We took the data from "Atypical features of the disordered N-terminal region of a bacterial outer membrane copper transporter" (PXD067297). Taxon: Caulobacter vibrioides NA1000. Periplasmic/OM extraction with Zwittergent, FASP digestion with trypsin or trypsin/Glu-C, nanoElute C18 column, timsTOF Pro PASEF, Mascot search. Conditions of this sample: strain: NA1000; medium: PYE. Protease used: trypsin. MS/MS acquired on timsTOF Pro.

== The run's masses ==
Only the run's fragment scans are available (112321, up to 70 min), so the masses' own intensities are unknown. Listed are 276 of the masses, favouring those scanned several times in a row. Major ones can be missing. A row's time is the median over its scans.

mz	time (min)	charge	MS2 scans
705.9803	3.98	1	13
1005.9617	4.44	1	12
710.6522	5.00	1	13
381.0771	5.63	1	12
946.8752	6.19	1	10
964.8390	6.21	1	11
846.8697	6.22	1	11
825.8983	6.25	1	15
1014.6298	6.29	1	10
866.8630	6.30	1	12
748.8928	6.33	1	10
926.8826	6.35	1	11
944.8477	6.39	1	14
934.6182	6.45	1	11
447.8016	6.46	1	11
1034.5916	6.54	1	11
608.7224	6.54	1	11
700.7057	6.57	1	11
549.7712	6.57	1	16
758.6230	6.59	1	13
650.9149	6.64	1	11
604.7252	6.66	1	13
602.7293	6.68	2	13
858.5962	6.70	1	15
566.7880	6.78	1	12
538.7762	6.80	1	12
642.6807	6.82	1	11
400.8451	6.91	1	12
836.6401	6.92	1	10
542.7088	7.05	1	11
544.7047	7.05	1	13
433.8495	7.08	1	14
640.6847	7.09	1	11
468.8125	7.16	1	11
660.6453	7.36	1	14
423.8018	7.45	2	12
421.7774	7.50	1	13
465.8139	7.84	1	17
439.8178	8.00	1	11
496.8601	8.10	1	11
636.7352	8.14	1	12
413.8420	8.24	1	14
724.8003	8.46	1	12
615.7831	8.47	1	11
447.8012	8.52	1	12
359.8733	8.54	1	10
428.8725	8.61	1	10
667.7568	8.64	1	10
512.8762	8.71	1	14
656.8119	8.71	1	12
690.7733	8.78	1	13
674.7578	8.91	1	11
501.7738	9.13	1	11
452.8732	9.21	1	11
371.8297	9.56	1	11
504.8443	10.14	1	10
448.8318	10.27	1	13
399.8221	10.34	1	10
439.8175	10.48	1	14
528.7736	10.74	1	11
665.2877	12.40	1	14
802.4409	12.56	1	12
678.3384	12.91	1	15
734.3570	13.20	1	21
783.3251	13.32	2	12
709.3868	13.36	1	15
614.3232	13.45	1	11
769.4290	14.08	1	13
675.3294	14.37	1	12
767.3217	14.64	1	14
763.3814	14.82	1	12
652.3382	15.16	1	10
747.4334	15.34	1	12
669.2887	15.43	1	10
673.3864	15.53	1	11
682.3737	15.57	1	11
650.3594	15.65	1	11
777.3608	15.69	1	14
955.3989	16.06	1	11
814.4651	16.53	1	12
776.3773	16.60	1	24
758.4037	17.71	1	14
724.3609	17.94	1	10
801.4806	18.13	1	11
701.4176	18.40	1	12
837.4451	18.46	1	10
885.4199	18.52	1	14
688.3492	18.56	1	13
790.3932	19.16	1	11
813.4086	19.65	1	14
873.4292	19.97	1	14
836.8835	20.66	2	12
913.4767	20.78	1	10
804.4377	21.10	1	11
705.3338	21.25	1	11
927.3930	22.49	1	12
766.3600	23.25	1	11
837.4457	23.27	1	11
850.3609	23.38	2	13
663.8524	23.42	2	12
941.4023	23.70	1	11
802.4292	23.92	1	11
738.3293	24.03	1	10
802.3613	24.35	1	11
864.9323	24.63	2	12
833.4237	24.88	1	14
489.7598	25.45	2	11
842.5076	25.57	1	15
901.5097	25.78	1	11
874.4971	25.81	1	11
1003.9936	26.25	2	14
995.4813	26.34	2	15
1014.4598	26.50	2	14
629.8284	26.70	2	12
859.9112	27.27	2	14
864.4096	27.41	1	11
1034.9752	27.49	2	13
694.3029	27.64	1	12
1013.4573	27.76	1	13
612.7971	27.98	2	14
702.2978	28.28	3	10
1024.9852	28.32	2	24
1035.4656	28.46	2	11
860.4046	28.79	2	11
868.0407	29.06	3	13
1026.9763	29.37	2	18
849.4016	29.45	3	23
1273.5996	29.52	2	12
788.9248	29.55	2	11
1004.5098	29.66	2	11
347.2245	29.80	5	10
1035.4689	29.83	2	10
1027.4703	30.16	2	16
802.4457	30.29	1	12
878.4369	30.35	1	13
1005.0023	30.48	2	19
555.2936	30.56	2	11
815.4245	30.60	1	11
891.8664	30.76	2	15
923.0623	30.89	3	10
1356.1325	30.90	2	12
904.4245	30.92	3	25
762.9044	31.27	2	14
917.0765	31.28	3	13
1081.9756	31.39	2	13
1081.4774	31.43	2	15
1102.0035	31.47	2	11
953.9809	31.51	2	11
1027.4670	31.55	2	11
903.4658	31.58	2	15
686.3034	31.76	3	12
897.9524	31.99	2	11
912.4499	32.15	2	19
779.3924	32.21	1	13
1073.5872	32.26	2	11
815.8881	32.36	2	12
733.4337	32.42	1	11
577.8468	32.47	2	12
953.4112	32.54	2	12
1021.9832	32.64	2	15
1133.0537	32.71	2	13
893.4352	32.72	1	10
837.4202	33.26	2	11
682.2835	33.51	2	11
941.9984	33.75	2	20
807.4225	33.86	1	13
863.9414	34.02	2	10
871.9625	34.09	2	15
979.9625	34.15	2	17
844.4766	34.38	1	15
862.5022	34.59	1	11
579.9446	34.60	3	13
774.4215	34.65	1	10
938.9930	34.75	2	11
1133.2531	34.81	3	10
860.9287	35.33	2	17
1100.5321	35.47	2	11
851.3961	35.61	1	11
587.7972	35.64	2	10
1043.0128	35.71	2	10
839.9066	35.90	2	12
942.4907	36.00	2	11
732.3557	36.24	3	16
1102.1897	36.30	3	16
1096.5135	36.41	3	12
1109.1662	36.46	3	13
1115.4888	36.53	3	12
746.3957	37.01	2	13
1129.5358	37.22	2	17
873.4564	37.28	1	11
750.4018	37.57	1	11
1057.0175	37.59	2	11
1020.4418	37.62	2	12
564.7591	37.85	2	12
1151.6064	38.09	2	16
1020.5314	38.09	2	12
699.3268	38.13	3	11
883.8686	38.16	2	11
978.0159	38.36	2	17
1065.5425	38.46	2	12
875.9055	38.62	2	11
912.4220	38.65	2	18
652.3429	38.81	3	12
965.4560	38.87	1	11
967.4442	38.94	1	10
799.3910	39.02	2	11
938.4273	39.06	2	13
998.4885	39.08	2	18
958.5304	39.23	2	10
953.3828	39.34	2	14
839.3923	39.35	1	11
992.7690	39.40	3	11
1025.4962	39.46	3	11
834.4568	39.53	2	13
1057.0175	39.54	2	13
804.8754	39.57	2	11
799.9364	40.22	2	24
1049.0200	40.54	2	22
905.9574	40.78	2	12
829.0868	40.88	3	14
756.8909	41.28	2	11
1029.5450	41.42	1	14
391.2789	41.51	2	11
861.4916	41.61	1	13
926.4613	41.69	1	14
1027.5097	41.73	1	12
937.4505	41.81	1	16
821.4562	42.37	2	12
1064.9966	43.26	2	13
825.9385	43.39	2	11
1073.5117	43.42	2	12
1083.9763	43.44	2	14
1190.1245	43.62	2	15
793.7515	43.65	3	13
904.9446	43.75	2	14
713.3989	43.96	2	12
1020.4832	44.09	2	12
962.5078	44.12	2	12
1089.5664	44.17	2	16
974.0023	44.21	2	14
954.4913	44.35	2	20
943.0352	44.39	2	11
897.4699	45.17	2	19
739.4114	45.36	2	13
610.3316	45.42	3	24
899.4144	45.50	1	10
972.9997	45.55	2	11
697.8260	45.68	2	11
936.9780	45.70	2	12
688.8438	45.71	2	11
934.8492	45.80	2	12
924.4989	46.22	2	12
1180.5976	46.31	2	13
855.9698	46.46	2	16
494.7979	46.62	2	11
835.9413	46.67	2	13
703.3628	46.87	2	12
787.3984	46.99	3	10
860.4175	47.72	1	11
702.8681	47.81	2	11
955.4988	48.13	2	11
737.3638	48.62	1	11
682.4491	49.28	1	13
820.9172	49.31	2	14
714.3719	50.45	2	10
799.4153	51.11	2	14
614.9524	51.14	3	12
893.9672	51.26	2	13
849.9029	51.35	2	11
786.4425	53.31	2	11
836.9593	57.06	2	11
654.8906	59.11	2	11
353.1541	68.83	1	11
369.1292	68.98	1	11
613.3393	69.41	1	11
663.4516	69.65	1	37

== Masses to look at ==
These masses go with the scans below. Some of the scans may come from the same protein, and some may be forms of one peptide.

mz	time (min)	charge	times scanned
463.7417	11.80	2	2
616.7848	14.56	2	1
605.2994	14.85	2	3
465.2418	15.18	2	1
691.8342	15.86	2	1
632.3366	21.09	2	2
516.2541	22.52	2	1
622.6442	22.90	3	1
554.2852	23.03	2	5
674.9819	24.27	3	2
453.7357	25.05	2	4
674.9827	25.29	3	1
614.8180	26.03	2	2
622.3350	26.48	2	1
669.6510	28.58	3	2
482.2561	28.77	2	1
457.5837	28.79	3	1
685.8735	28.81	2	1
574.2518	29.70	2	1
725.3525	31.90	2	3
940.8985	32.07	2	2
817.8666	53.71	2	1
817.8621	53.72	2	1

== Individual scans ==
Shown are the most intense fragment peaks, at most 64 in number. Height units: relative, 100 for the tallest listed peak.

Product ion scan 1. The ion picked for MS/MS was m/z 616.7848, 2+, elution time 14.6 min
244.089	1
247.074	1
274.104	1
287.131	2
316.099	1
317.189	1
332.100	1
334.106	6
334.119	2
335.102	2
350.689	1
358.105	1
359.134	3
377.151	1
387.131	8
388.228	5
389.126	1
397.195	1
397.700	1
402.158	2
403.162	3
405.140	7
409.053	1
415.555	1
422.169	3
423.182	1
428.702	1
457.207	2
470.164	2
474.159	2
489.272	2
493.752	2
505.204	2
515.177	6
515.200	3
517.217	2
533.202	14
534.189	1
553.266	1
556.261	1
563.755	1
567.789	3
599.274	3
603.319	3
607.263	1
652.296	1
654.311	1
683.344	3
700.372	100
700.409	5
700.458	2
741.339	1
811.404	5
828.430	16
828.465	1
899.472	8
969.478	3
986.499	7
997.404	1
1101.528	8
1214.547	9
Assigned peaks:
317.19: y3
388.23: y4
489.27: y5
603.32: y6
700.37: y7
350.69: y7^2+
828.43: y8
899.47: y9
986.50: y10
493.75: y10^2+
1101.53: y11
247.07: b2
334.11: b3
405.14: b4
533.20: b5
683.34: y7-NH3
811.40: y8-NH3
969.48: y10-NH3
316.10: b3-H2O
387.13: b4-H2O
505.20: a5
274.10: internal DSA
402.16: internal DSAQ
Peptide: MDSAQPNTAAAR (very strong)

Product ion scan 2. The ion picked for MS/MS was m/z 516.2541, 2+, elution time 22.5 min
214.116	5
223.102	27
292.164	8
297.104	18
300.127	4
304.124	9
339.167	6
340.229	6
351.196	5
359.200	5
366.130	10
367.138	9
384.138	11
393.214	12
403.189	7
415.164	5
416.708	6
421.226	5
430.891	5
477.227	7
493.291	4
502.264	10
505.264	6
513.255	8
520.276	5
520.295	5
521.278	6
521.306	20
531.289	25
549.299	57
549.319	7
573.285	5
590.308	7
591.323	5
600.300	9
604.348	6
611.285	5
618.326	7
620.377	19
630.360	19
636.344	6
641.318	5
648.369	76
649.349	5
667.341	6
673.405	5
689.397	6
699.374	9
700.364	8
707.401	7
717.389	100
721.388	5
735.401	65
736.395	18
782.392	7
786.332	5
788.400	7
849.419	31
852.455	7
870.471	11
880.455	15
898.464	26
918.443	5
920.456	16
Assigned peaks:
297.10: y2
384.14: y3
292.16: b2
549.30: b5
648.37: b6
735.40: b7
898.46: b8
366.13: y3-H2O
531.29: b5-H2O
630.36: b6-H2O
717.39: b7-H2O
359.20: b7-H2O^2+
880.46: b8-H2O
521.31: a5
620.38: a6
707.40: a7
870.47: a8
Peptide: KYGTVVSYD (very strong)

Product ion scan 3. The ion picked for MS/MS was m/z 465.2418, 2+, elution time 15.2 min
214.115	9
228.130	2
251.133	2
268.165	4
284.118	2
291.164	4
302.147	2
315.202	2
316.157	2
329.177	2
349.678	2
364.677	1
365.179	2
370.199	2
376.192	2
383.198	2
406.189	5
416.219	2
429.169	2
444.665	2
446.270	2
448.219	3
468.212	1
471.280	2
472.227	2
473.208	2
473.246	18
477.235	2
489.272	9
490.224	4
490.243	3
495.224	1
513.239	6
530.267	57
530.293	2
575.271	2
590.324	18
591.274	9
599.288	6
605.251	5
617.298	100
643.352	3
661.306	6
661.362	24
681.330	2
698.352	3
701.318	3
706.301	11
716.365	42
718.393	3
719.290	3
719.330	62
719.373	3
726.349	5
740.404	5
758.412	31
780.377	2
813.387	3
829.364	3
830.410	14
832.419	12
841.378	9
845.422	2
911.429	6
Assigned peaks:
376.19: y4
473.25: y5
530.27: y6
617.30: y7
716.37: y8
830.41: y9
214.12: b2
698.35: b8
302.15: y3-NH3
513.24: y6-NH3
599.29: y7-H2O
349.68: y8-H2O^2+
813.39: y9-NH3
Peptide: VNVSGPGSGR (very strong)

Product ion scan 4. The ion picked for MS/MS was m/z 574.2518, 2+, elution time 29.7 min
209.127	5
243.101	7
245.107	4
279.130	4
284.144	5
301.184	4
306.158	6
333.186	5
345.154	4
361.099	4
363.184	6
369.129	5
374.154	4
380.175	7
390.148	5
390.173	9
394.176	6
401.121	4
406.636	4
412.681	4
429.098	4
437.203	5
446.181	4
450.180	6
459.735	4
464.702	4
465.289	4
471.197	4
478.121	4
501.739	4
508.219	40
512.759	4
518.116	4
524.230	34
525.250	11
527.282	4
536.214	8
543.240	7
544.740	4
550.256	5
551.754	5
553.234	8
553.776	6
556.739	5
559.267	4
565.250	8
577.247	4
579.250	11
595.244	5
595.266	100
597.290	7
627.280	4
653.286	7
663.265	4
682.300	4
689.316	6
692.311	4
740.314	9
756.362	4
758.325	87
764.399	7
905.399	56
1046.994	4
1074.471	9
Assigned peaks:
306.16: y2
437.20: y3
524.23: y4
595.27: y5
758.33: y6
905.40: y7
390.17: b4
553.23: b5
577.25: y5-H2O
740.31: y6-H2O
508.22: y8-H2O^2+
536.21: b5-NH3
565.25: precursor-H2O^2+
Peptide: GGQFYASMMR (very strong)

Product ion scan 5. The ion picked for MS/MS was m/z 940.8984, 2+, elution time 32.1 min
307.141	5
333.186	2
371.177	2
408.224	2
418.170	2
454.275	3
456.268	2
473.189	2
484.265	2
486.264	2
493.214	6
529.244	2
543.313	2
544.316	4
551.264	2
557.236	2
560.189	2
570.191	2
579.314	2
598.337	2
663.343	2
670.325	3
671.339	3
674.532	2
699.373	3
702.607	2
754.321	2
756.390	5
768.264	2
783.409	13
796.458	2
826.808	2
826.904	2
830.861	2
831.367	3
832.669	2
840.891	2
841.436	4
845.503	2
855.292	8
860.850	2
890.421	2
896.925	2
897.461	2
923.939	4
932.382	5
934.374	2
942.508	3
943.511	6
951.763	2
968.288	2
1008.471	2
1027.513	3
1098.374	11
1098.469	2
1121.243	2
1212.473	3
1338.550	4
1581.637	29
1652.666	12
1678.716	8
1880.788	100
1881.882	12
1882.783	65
Assigned peaks:
307.14: y2
493.21: y4
768.26: y6
855.29: y7
1098.37: y10
1581.64: y14
1652.67: y15
557.24: b5
670.33: b6
783.41: b7
897.46: b9
418.17: y3-H2O
1008.47: b10-H2O
529.24: a5
932.38: precursor-NH3^2+
1880.79: precursor
371.18: internal PC(cam)L
Peptide: IDAPC(cam)LLGGESC(cam)DGEC(cam)K (very strong)

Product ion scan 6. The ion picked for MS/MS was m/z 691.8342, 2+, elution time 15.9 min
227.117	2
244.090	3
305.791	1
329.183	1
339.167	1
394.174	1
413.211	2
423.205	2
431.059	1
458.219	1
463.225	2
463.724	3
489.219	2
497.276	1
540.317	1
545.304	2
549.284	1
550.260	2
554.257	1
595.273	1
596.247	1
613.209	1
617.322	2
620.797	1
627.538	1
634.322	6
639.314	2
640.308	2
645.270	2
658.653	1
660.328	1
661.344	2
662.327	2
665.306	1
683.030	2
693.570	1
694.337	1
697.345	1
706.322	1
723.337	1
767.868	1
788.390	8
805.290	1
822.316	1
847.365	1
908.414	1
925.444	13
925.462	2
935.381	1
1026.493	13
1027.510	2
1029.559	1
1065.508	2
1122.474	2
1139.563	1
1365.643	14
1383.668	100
Assigned peaks:
545.30: y5
660.33: y6
788.39: y7
925.44: y8
463.23: y8^2+
1026.49: y9
1139.56: y10
634.32: y12^2+
244.09: b3
458.22: b5
595.27: b6
723.34: b7
1065.51: b10
908.41: y8-NH3
339.17: b4-H2O
706.32: b7-NH3
935.38: b9-NH3
Peptide: DGAITHQDNLGNK (very strong)

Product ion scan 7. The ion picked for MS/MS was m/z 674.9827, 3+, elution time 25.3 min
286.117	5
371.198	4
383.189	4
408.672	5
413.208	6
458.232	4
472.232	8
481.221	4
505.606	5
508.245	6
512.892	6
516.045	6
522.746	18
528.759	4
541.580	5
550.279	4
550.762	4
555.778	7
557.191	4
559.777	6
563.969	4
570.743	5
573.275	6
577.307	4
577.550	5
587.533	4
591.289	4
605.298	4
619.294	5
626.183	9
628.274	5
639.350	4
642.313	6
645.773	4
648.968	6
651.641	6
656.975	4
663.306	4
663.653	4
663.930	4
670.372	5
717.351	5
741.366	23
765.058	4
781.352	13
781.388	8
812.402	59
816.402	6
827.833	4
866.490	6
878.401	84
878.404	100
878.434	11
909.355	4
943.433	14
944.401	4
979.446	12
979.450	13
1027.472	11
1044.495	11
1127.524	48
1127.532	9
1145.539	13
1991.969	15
Assigned peaks:
508.25: y4
781.35: y7
878.40: y8
979.45: y9
628.27: b7
741.37: b8
812.40: b9
943.43: b10
472.23: b10^2+
1044.50: b11
522.75: b11^2+
1145.54: b12
573.28: b12^2+
591.29: y5-H2O
717.35: y7-CH4SO
481.22: y9-H2O^2+
1127.53: b12-H2O
Peptide: YGAAHGALAMTTPGDTSM(ox)VR (strong)

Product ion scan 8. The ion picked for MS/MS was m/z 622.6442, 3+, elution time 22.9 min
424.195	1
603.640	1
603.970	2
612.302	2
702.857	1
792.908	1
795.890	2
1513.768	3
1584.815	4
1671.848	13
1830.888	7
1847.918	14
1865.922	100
Assigned peaks:
1513.77: y13
1584.82: y14
792.91: y14^2+
1671.85: y15
603.64: y16^3+
424.20: b5
702.86: b14^2+
795.89: b15^2+
1865.92: precursor
603.97: y16^3+ M+1
Peptide: GHSAASQIRPGEVNWEK (strong)

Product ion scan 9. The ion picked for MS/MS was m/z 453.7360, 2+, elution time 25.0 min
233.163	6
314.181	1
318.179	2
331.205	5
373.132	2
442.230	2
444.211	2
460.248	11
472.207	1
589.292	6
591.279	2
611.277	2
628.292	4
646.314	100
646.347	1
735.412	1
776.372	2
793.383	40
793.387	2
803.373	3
Assigned peaks:
331.21: y3
460.25: y4
589.29: y5
646.31: y6
793.38: y7
318.18: b3
314.18: y3-NH3
233.16: a2
373.13: internal GEEG
Peptide: LFGEEGVR (very strong)

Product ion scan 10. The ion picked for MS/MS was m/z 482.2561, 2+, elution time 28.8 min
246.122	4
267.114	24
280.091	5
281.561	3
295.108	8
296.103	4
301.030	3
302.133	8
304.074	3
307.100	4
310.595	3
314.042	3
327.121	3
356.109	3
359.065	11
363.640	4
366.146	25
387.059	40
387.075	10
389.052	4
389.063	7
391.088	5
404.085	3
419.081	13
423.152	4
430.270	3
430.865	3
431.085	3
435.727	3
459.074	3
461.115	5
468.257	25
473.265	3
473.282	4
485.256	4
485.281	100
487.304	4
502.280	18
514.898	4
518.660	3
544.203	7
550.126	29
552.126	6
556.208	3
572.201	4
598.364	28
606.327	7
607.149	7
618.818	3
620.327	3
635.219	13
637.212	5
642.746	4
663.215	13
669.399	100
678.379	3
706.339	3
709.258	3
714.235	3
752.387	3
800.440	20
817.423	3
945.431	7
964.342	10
Assigned peaks:
485.28: y5
598.36: y6
669.40: y7
800.44: y8
295.11: b2
366.15: b3
468.26: y5-NH3
267.11: a2
Peptide: YMALPGGVR (very strong)

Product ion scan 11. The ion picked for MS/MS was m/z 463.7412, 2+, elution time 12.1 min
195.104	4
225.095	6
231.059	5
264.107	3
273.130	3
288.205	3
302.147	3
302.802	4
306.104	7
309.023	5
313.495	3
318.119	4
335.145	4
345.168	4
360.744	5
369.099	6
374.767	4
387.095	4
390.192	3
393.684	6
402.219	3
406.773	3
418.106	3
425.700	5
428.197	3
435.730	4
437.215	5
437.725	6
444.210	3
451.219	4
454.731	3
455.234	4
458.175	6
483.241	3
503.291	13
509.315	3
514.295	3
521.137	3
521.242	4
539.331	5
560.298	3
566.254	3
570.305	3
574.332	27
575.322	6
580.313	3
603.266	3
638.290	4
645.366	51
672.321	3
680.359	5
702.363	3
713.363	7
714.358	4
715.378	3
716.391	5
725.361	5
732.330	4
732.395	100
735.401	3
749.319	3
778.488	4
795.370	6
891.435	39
Relative to scan 8, the neutral mass is about 939.44 Da lighter. Moved by the same mass: scan 8's y13 to 574.33 (y5 here), y14 to 645.37 (y6 here), y15 to 732.40 (y7 here).
Assigned peaks:
288.21: y2
503.29: y4
574.33: y5
645.37: y6
732.40: y7
715.38: y7-NH3
264.11: b3-H2O
335.15: b4-H2O
454.73: precursor-H2O^2+
455.23: precursor-NH3^2+
Peptide: GHSAASQIR (very strong)

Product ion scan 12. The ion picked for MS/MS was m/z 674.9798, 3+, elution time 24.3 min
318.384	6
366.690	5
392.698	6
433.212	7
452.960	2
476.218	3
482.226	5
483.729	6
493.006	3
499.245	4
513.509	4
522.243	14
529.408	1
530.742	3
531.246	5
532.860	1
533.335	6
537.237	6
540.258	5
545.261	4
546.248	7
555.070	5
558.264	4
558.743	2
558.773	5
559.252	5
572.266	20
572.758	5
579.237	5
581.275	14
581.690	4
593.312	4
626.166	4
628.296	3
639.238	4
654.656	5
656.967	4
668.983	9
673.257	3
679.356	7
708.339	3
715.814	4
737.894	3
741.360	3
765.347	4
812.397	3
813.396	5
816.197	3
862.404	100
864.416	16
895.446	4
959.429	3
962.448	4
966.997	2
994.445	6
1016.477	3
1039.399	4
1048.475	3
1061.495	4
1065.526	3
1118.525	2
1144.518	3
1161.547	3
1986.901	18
Assigned peaks:
593.31: y5
708.34: y6
765.35: y7
862.40: y8
482.23: y9^2+
741.36: b8
812.40: b9
959.43: b10
530.74: b11^2+
581.28: b12^2+
715.81: b15^2+
572.27: b12-H2O^2+
668.98: precursor-H2O^3+
Peptide: YGAAHGALAM(ox)TTPGDTSMVR (strong)

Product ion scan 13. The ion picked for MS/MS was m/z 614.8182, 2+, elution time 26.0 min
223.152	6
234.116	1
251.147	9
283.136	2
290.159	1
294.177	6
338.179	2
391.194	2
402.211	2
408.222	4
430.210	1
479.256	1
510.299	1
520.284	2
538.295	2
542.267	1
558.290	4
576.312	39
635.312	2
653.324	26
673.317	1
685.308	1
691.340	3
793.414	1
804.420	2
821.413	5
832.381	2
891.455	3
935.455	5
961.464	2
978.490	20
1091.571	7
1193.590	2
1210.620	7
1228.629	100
Assigned peaks:
294.18: y2
408.22: y3
479.26: y4
576.31: y5
691.34: y6
804.42: y7
891.46: y8
978.49: y9
1091.57: y10
251.15: b2
338.18: b3
538.30: b5
653.32: b6
821.41: b8
935.46: b9
391.19: y3-NH3
961.46: y9-NH3
520.28: b5-H2O
635.31: b6-H2O
402.21: b8-H2O^2+
223.15: a2
510.30: a5
793.41: a8
1228.63: precursor
283.14: internal PAN
430.21: internal PANF
Peptide: HISSIDPANFK (very strong)

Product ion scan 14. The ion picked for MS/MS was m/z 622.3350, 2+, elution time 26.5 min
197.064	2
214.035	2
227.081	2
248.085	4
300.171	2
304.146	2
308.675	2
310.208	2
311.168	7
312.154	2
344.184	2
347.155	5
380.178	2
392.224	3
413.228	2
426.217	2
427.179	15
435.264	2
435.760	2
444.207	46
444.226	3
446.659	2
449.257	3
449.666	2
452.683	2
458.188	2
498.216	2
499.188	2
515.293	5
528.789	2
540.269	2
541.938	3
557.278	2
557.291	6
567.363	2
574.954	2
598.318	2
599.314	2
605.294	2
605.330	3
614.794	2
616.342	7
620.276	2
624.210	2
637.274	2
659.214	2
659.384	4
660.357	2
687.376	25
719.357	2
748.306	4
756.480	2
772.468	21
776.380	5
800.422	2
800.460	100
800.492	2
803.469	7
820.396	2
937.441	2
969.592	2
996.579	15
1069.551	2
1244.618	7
Assigned peaks:
248.09: y2
347.16: y3
444.21: y4
557.29: y5
515.29: b5
616.34: b6
308.68: b6^2+
687.38: b7
800.46: b8
449.26: b9^2+
996.58: b10
427.18: y4-NH3
540.27: y5-NH3
1069.55: y11-H2O
599.31: b6-NH3
392.22: b8-NH3^2+
659.38: a7
772.47: a8
311.17: internal PVN
Peptide: RSTAVTALPVND (very strong)

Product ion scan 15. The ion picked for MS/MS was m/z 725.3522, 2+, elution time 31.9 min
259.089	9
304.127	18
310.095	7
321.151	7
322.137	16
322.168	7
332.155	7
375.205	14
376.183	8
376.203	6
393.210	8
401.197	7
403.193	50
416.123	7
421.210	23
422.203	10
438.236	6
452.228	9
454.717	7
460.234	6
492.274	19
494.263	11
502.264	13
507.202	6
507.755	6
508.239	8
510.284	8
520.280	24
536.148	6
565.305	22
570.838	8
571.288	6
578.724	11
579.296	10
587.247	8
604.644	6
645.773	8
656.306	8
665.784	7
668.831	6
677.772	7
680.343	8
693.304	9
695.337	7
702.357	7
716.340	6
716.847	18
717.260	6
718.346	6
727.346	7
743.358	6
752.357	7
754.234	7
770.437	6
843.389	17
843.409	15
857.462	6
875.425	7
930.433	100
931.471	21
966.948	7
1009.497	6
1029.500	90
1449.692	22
Assigned peaks:
452.23: y3
565.31: y4
680.34: y5
843.41: y6
422.20: y6^2+
930.43: y7
1029.50: y8
322.14: b3
421.21: b4
520.28: b5
321.15: y2-NH3
304.13: b3-H2O
403.19: b4-H2O
502.26: b5-H2O
752.36: b7-H2O
716.34: precursor-H2O^2+
716.85: precursor-NH3^2+
Peptide: YGTVVSYDLNYR (very strong)

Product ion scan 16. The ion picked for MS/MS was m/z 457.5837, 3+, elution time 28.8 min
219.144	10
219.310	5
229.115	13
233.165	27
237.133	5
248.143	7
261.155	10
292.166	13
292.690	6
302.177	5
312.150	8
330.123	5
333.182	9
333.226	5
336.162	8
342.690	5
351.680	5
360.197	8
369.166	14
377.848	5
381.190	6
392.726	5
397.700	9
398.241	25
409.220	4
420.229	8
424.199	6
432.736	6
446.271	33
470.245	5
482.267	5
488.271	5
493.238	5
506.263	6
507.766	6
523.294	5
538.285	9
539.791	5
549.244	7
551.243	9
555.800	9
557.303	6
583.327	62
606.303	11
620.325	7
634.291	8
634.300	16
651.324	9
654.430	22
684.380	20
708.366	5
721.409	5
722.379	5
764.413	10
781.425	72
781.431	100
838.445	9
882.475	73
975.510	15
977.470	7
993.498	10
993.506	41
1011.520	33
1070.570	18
Assigned peaks:
333.18: y3
446.27: y4
583.33: y5
292.17: y5^2+
684.38: y6
342.69: y6^2+
781.43: y7
882.48: y8
1011.52: y9
506.26: y9^2+
555.80: y10^2+
261.16: b2
764.41: y7-NH3
432.74: y8-H2O^2+
993.51: y9-H2O
620.33: y11-H2O^2+
233.17: a2
229.12: internal VE
409.22: internal HLSA
Peptide: LFVETPTHLSAR (very strong)

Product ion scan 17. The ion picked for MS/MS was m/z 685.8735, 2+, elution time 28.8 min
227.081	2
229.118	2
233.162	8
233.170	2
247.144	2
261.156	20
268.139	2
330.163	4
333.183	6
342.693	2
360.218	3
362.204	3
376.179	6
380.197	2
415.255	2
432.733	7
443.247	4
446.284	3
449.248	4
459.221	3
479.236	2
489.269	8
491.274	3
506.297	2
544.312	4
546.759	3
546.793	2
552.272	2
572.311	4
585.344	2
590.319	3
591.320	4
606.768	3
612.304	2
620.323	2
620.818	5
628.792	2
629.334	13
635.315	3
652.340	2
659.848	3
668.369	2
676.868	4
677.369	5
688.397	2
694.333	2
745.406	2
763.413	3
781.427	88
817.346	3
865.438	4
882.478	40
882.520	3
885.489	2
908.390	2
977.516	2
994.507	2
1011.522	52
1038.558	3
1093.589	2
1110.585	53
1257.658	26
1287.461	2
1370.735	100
Same neutral mass as scan 16, at another charge and at about the same time. Shared peaks include scan 16's b2, y3, y6^2+, y7, y8 and y9.
Assigned peaks:
333.18: y3
342.69: y6^2+
781.43: y7
882.48: y8
1011.52: y9
1110.59: y10
1257.66: y11
629.33: y11^2+
261.16: b2
489.27: b4
590.32: b5
1038.56: b9
763.41: y7-H2O
865.44: y8-NH3
432.73: y8-H2O^2+
994.51: y9-NH3
546.79: y10-H2O^2+
620.32: y11-H2O^2+
620.82: y11-NH3^2+
572.31: b5-H2O
233.16: a2
676.87: precursor-H2O^2+
677.37: precursor-NH3^2+
1370.74: precursor
229.12: internal VE
247.14: internal FV
330.16: internal VET
449.25: internal PTHL
Peptide: LFVETPTHLSAR (very strong)

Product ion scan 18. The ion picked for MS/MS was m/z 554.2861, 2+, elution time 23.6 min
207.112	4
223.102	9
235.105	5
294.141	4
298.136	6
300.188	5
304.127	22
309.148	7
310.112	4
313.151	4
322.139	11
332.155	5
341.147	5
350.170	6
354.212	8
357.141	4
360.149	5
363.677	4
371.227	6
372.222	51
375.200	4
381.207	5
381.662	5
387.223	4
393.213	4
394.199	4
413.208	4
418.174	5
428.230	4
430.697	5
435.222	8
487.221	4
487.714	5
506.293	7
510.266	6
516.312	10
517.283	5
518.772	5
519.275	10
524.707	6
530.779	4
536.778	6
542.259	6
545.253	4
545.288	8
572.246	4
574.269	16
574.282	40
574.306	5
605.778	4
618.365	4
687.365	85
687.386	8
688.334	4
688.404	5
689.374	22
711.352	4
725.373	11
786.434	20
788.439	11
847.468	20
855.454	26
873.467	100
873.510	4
Assigned peaks:
372.22: y3
574.28: y5
687.37: y6
786.43: y7
873.47: y8
518.77: y9^2+
235.11: b2
322.14: b3
354.21: y3-H2O
855.45: y8-H2O
428.23: y8-H2O^2+
304.13: b3-H2O
207.11: a2
294.14: a3
341.15: internal DPQ
350.17: internal YSV
387.22: internal SVLS
Peptide: AYSVLSDPQK (very strong)

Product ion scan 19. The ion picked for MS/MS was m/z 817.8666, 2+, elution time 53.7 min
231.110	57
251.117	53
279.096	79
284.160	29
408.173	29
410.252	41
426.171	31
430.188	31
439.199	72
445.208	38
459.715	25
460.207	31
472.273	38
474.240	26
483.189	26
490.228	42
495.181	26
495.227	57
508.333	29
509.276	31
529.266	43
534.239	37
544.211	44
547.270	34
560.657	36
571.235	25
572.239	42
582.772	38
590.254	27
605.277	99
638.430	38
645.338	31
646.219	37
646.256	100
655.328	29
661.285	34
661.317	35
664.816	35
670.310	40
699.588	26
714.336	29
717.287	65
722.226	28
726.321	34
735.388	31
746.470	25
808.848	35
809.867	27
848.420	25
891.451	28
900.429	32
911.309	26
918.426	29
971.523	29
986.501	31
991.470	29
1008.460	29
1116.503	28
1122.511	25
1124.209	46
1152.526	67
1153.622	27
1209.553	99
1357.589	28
Assigned peaks:
279.10: y2
426.17: y3
483.19: y4
646.26: y5
717.29: y6
590.25: b7
661.29: b8
918.43: b11
1152.53: b13
1209.55: b14
572.24: b7-H2O
900.43: b11-H2O
808.85: precursor-H2O^2+
439.20: internal AYGF
Peptide: VGGGDGFASGLAYGFME (strong)

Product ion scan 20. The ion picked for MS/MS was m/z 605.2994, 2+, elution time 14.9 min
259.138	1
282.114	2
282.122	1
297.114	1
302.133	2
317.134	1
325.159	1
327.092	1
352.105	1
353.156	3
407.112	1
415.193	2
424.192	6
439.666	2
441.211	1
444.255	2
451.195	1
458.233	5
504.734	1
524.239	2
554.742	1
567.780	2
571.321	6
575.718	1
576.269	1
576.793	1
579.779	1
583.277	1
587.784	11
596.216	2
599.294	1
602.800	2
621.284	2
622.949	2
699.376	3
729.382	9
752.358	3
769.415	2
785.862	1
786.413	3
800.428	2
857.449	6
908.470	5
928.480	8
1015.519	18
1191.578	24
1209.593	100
Relative to scan 11, the neutral mass is about 283.12 Da heavier. Moved by the same mass: scan 11's y2 to 571.32 (y5 here), y4 to 786.41 (y7 here), y5 to 857.45 (y8 here), y6 to 928.48 (y9 here), y7 to 1015.52 (y10 here).
Assigned peaks:
302.13: y3
458.23: y4
571.32: y5
699.38: y6
786.41: y7
857.45: y8
928.48: y9
1015.52: y10
576.79: y11^2+
282.12: b3
353.16: b4
424.19: b5
752.36: b8
908.47: b9
441.21: y4-NH3
567.78: y11-H2O^2+
621.28: b7-H2O
325.16: a4
1209.59: precursor
Peptide: GHSAASQIRPGE (very strong)

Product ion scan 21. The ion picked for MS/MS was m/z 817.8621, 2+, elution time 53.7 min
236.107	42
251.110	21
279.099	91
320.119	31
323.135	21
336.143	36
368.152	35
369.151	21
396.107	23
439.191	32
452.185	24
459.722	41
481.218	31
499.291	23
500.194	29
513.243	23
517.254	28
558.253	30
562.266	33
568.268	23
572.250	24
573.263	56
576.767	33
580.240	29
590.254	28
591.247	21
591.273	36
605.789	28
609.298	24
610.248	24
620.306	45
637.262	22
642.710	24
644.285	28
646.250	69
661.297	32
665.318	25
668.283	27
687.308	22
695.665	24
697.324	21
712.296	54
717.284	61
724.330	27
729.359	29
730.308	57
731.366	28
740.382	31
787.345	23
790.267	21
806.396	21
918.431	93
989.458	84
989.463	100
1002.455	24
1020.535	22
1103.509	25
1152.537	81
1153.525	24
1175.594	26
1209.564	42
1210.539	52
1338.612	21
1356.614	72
The same precursor as scan 19 and at about the same time. Shared peaks include that scan's b7, b8, b11, b13, b14, y2, y5 and y6.
Assigned peaks:
279.10: y2
646.25: y5
717.28: y6
590.25: b7
661.30: b8
918.43: b11
989.46: b12
1152.54: b13
1209.56: b14
1356.61: b15
368.15: b5-H2O
572.25: b7-H2O
730.31: b9-H2O
787.35: b10-H2O
1338.61: b15-H2O
Peptide: VGGGDGFASGLAYGFME (strong)

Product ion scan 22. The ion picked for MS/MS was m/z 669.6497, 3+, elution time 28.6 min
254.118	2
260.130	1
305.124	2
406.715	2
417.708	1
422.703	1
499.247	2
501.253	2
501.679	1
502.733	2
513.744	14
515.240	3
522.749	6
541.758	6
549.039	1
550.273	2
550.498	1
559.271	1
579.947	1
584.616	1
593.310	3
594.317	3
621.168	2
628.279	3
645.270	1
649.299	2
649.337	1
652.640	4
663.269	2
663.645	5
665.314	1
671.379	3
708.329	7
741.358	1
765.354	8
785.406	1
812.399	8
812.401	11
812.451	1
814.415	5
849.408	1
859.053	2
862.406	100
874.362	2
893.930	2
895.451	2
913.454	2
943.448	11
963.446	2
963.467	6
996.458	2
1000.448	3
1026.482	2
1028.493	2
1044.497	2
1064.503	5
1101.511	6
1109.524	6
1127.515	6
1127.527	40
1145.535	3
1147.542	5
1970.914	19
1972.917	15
Against scan 12, the neutral mass is about 15.99 Da lighter. The peaks in common include that scan's b8, b9, y5, y6, y7 and y8. Shifted by that mass, divided by the ion's charge: scan 12's b10 to 943.45, b11^2+ to 522.75.
Assigned peaks:
593.31: y5
708.33: y6
765.35: y7
862.41: y8
963.45: y9
1064.50: y10
893.93: y18^2+
628.28: b7
741.36: b8
812.40: b9
943.45: b10
1044.50: b11
522.75: b11^2+
1145.54: b12
422.70: y8-H2O^2+
849.41: y17-H2O^2+
913.45: y19-H2O^2+
1026.48: b11-H2O
513.74: b11-H2O^2+
1127.53: b12-H2O
663.65: precursor-H2O^3+
Peptide: YGAAHGALAMTTPGDTSMVR (very strong)

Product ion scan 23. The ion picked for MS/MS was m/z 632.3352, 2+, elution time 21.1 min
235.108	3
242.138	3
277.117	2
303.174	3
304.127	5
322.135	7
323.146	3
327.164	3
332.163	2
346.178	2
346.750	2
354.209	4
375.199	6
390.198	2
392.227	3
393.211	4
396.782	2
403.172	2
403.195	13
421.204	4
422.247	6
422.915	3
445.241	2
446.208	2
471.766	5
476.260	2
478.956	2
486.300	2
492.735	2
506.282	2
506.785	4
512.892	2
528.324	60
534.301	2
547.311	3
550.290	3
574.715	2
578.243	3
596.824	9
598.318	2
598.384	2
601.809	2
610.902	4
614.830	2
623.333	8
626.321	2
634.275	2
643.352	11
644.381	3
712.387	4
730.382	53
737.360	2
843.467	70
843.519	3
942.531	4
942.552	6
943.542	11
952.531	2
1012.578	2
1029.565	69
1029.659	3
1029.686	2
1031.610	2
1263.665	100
Relative to scan 18, this peptide measures about 156.10 Da heavier. Recurring here: scan 18's b2 and b3. Moved by the same mass: that scan's y3 to 528.32 (y4 here), y5 to 730.38 (y6 here), y6 to 843.47 (y7 here), y7 to 942.53 (y8 here), y8 to 1029.57 (y9 here).
Assigned peaks:
528.32: y4
643.35: y5
730.38: y6
843.47: y7
942.53: y8
471.77: y8^2+
1029.57: y9
596.82: y10^2+
235.11: b2
322.14: b3
421.20: b4
534.30: b5
626.32: y5-NH3
712.39: y6-H2O
506.28: y9-H2O^2+
506.79: y9-NH3^2+
304.13: b3-H2O
403.20: b4-H2O
393.21: a4
623.33: precursor-H2O^2+
1263.67: precursor
Peptide: AYSVLSDPQKR (very strong)

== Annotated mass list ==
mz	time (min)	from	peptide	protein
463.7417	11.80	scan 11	GHSAASQIR	2-dehydro-3-deoxygluconokinase (A0A0H3C7R2)
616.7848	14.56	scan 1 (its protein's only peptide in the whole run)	MDSAQPNTAAAR	DUF962 domain-containing protein (A0A0H3CEF9) (rests on one peptide)
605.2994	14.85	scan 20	GHSAASQIRPGE	2-dehydro-3-deoxygluconokinase (A0A0H3C7R2)
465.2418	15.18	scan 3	VNVSGPGSGR	rpsK
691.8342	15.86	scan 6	DGAITHQDNLGNK	CC_1473
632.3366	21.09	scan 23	AYSVLSDPQKR	dnaJ
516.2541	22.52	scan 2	KYGTVVSYD	2-dehydro-3-deoxygluconokinase (A0A0H3C7R2)
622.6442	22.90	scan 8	GHSAASQIRPGEVNWEK	2-dehydro-3-deoxygluconokinase (A0A0H3C7R2)
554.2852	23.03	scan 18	AYSVLSDPQK	dnaJ
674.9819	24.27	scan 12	YGAAHGALAM(ox)TTPGDTSMVR	2-dehydro-3-deoxygluconokinase (A0A0H3C7R2)
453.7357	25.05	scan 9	LFGEEGVR	2-dehydro-3-deoxygluconokinase (A0A0H3C7R2)
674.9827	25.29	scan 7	YGAAHGALAMTTPGDTSM(ox)VR	2-dehydro-3-deoxygluconokinase (A0A0H3C7R2)
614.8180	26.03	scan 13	HISSIDPANFK	2-dehydro-3-deoxygluconokinase (A0A0H3C7R2)
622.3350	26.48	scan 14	RSTAVTALPVND	2-dehydro-3-deoxygluconokinase (A0A0H3C7R2)
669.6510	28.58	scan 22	YGAAHGALAMTTPGDTSMVR	2-dehydro-3-deoxygluconokinase (A0A0H3C7R2)
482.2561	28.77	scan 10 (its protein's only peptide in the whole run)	YMALPGGVR	Alpha/beta hydrolase family protein (A0A0H3CCM8) (rests on one peptide)
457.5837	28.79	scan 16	LFVETPTHLSAR	dnaJ
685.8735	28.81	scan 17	LFVETPTHLSAR	dnaJ
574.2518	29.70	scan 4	GGQFYASMMR	2-dehydro-3-deoxygluconokinase (A0A0H3C7R2)
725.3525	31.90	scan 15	YGTVVSYDLNYR	2-dehydro-3-deoxygluconokinase (A0A0H3C7R2)
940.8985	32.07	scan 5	IDAPC(cam)LLGGESC(cam)DGEC(cam)K	dnaJ
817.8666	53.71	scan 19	VGGGDGFASGLAYGFME	2-dehydro-3-deoxygluconokinase (A0A0H3C7R2)
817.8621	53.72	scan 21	VGGGDGFASGLAYGFME	2-dehydro-3-deoxygluconokinase (A0A0H3C7R2)

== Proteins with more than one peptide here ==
- Scans 2, 4, 7, 8, 9, 11, 12, 13, 14, 15, 19, 20, 21 and 22: 11 peptides of 2-dehydro-3-deoxygluconokinase (CCNA_01563, A0A0H3C7R2). These scans cover residues 63-74, 128-152, 180-192, 240-250, 288-297, 306-322 and 332-351 of its 368 residues.
- Scans 5, 16, 17, 18 and 23: 4 peptides of Chaperone protein DnaJ (dnaJ, P22305). These scans cover residues 51-61, 284-300 and 337-348 of its 385 residues.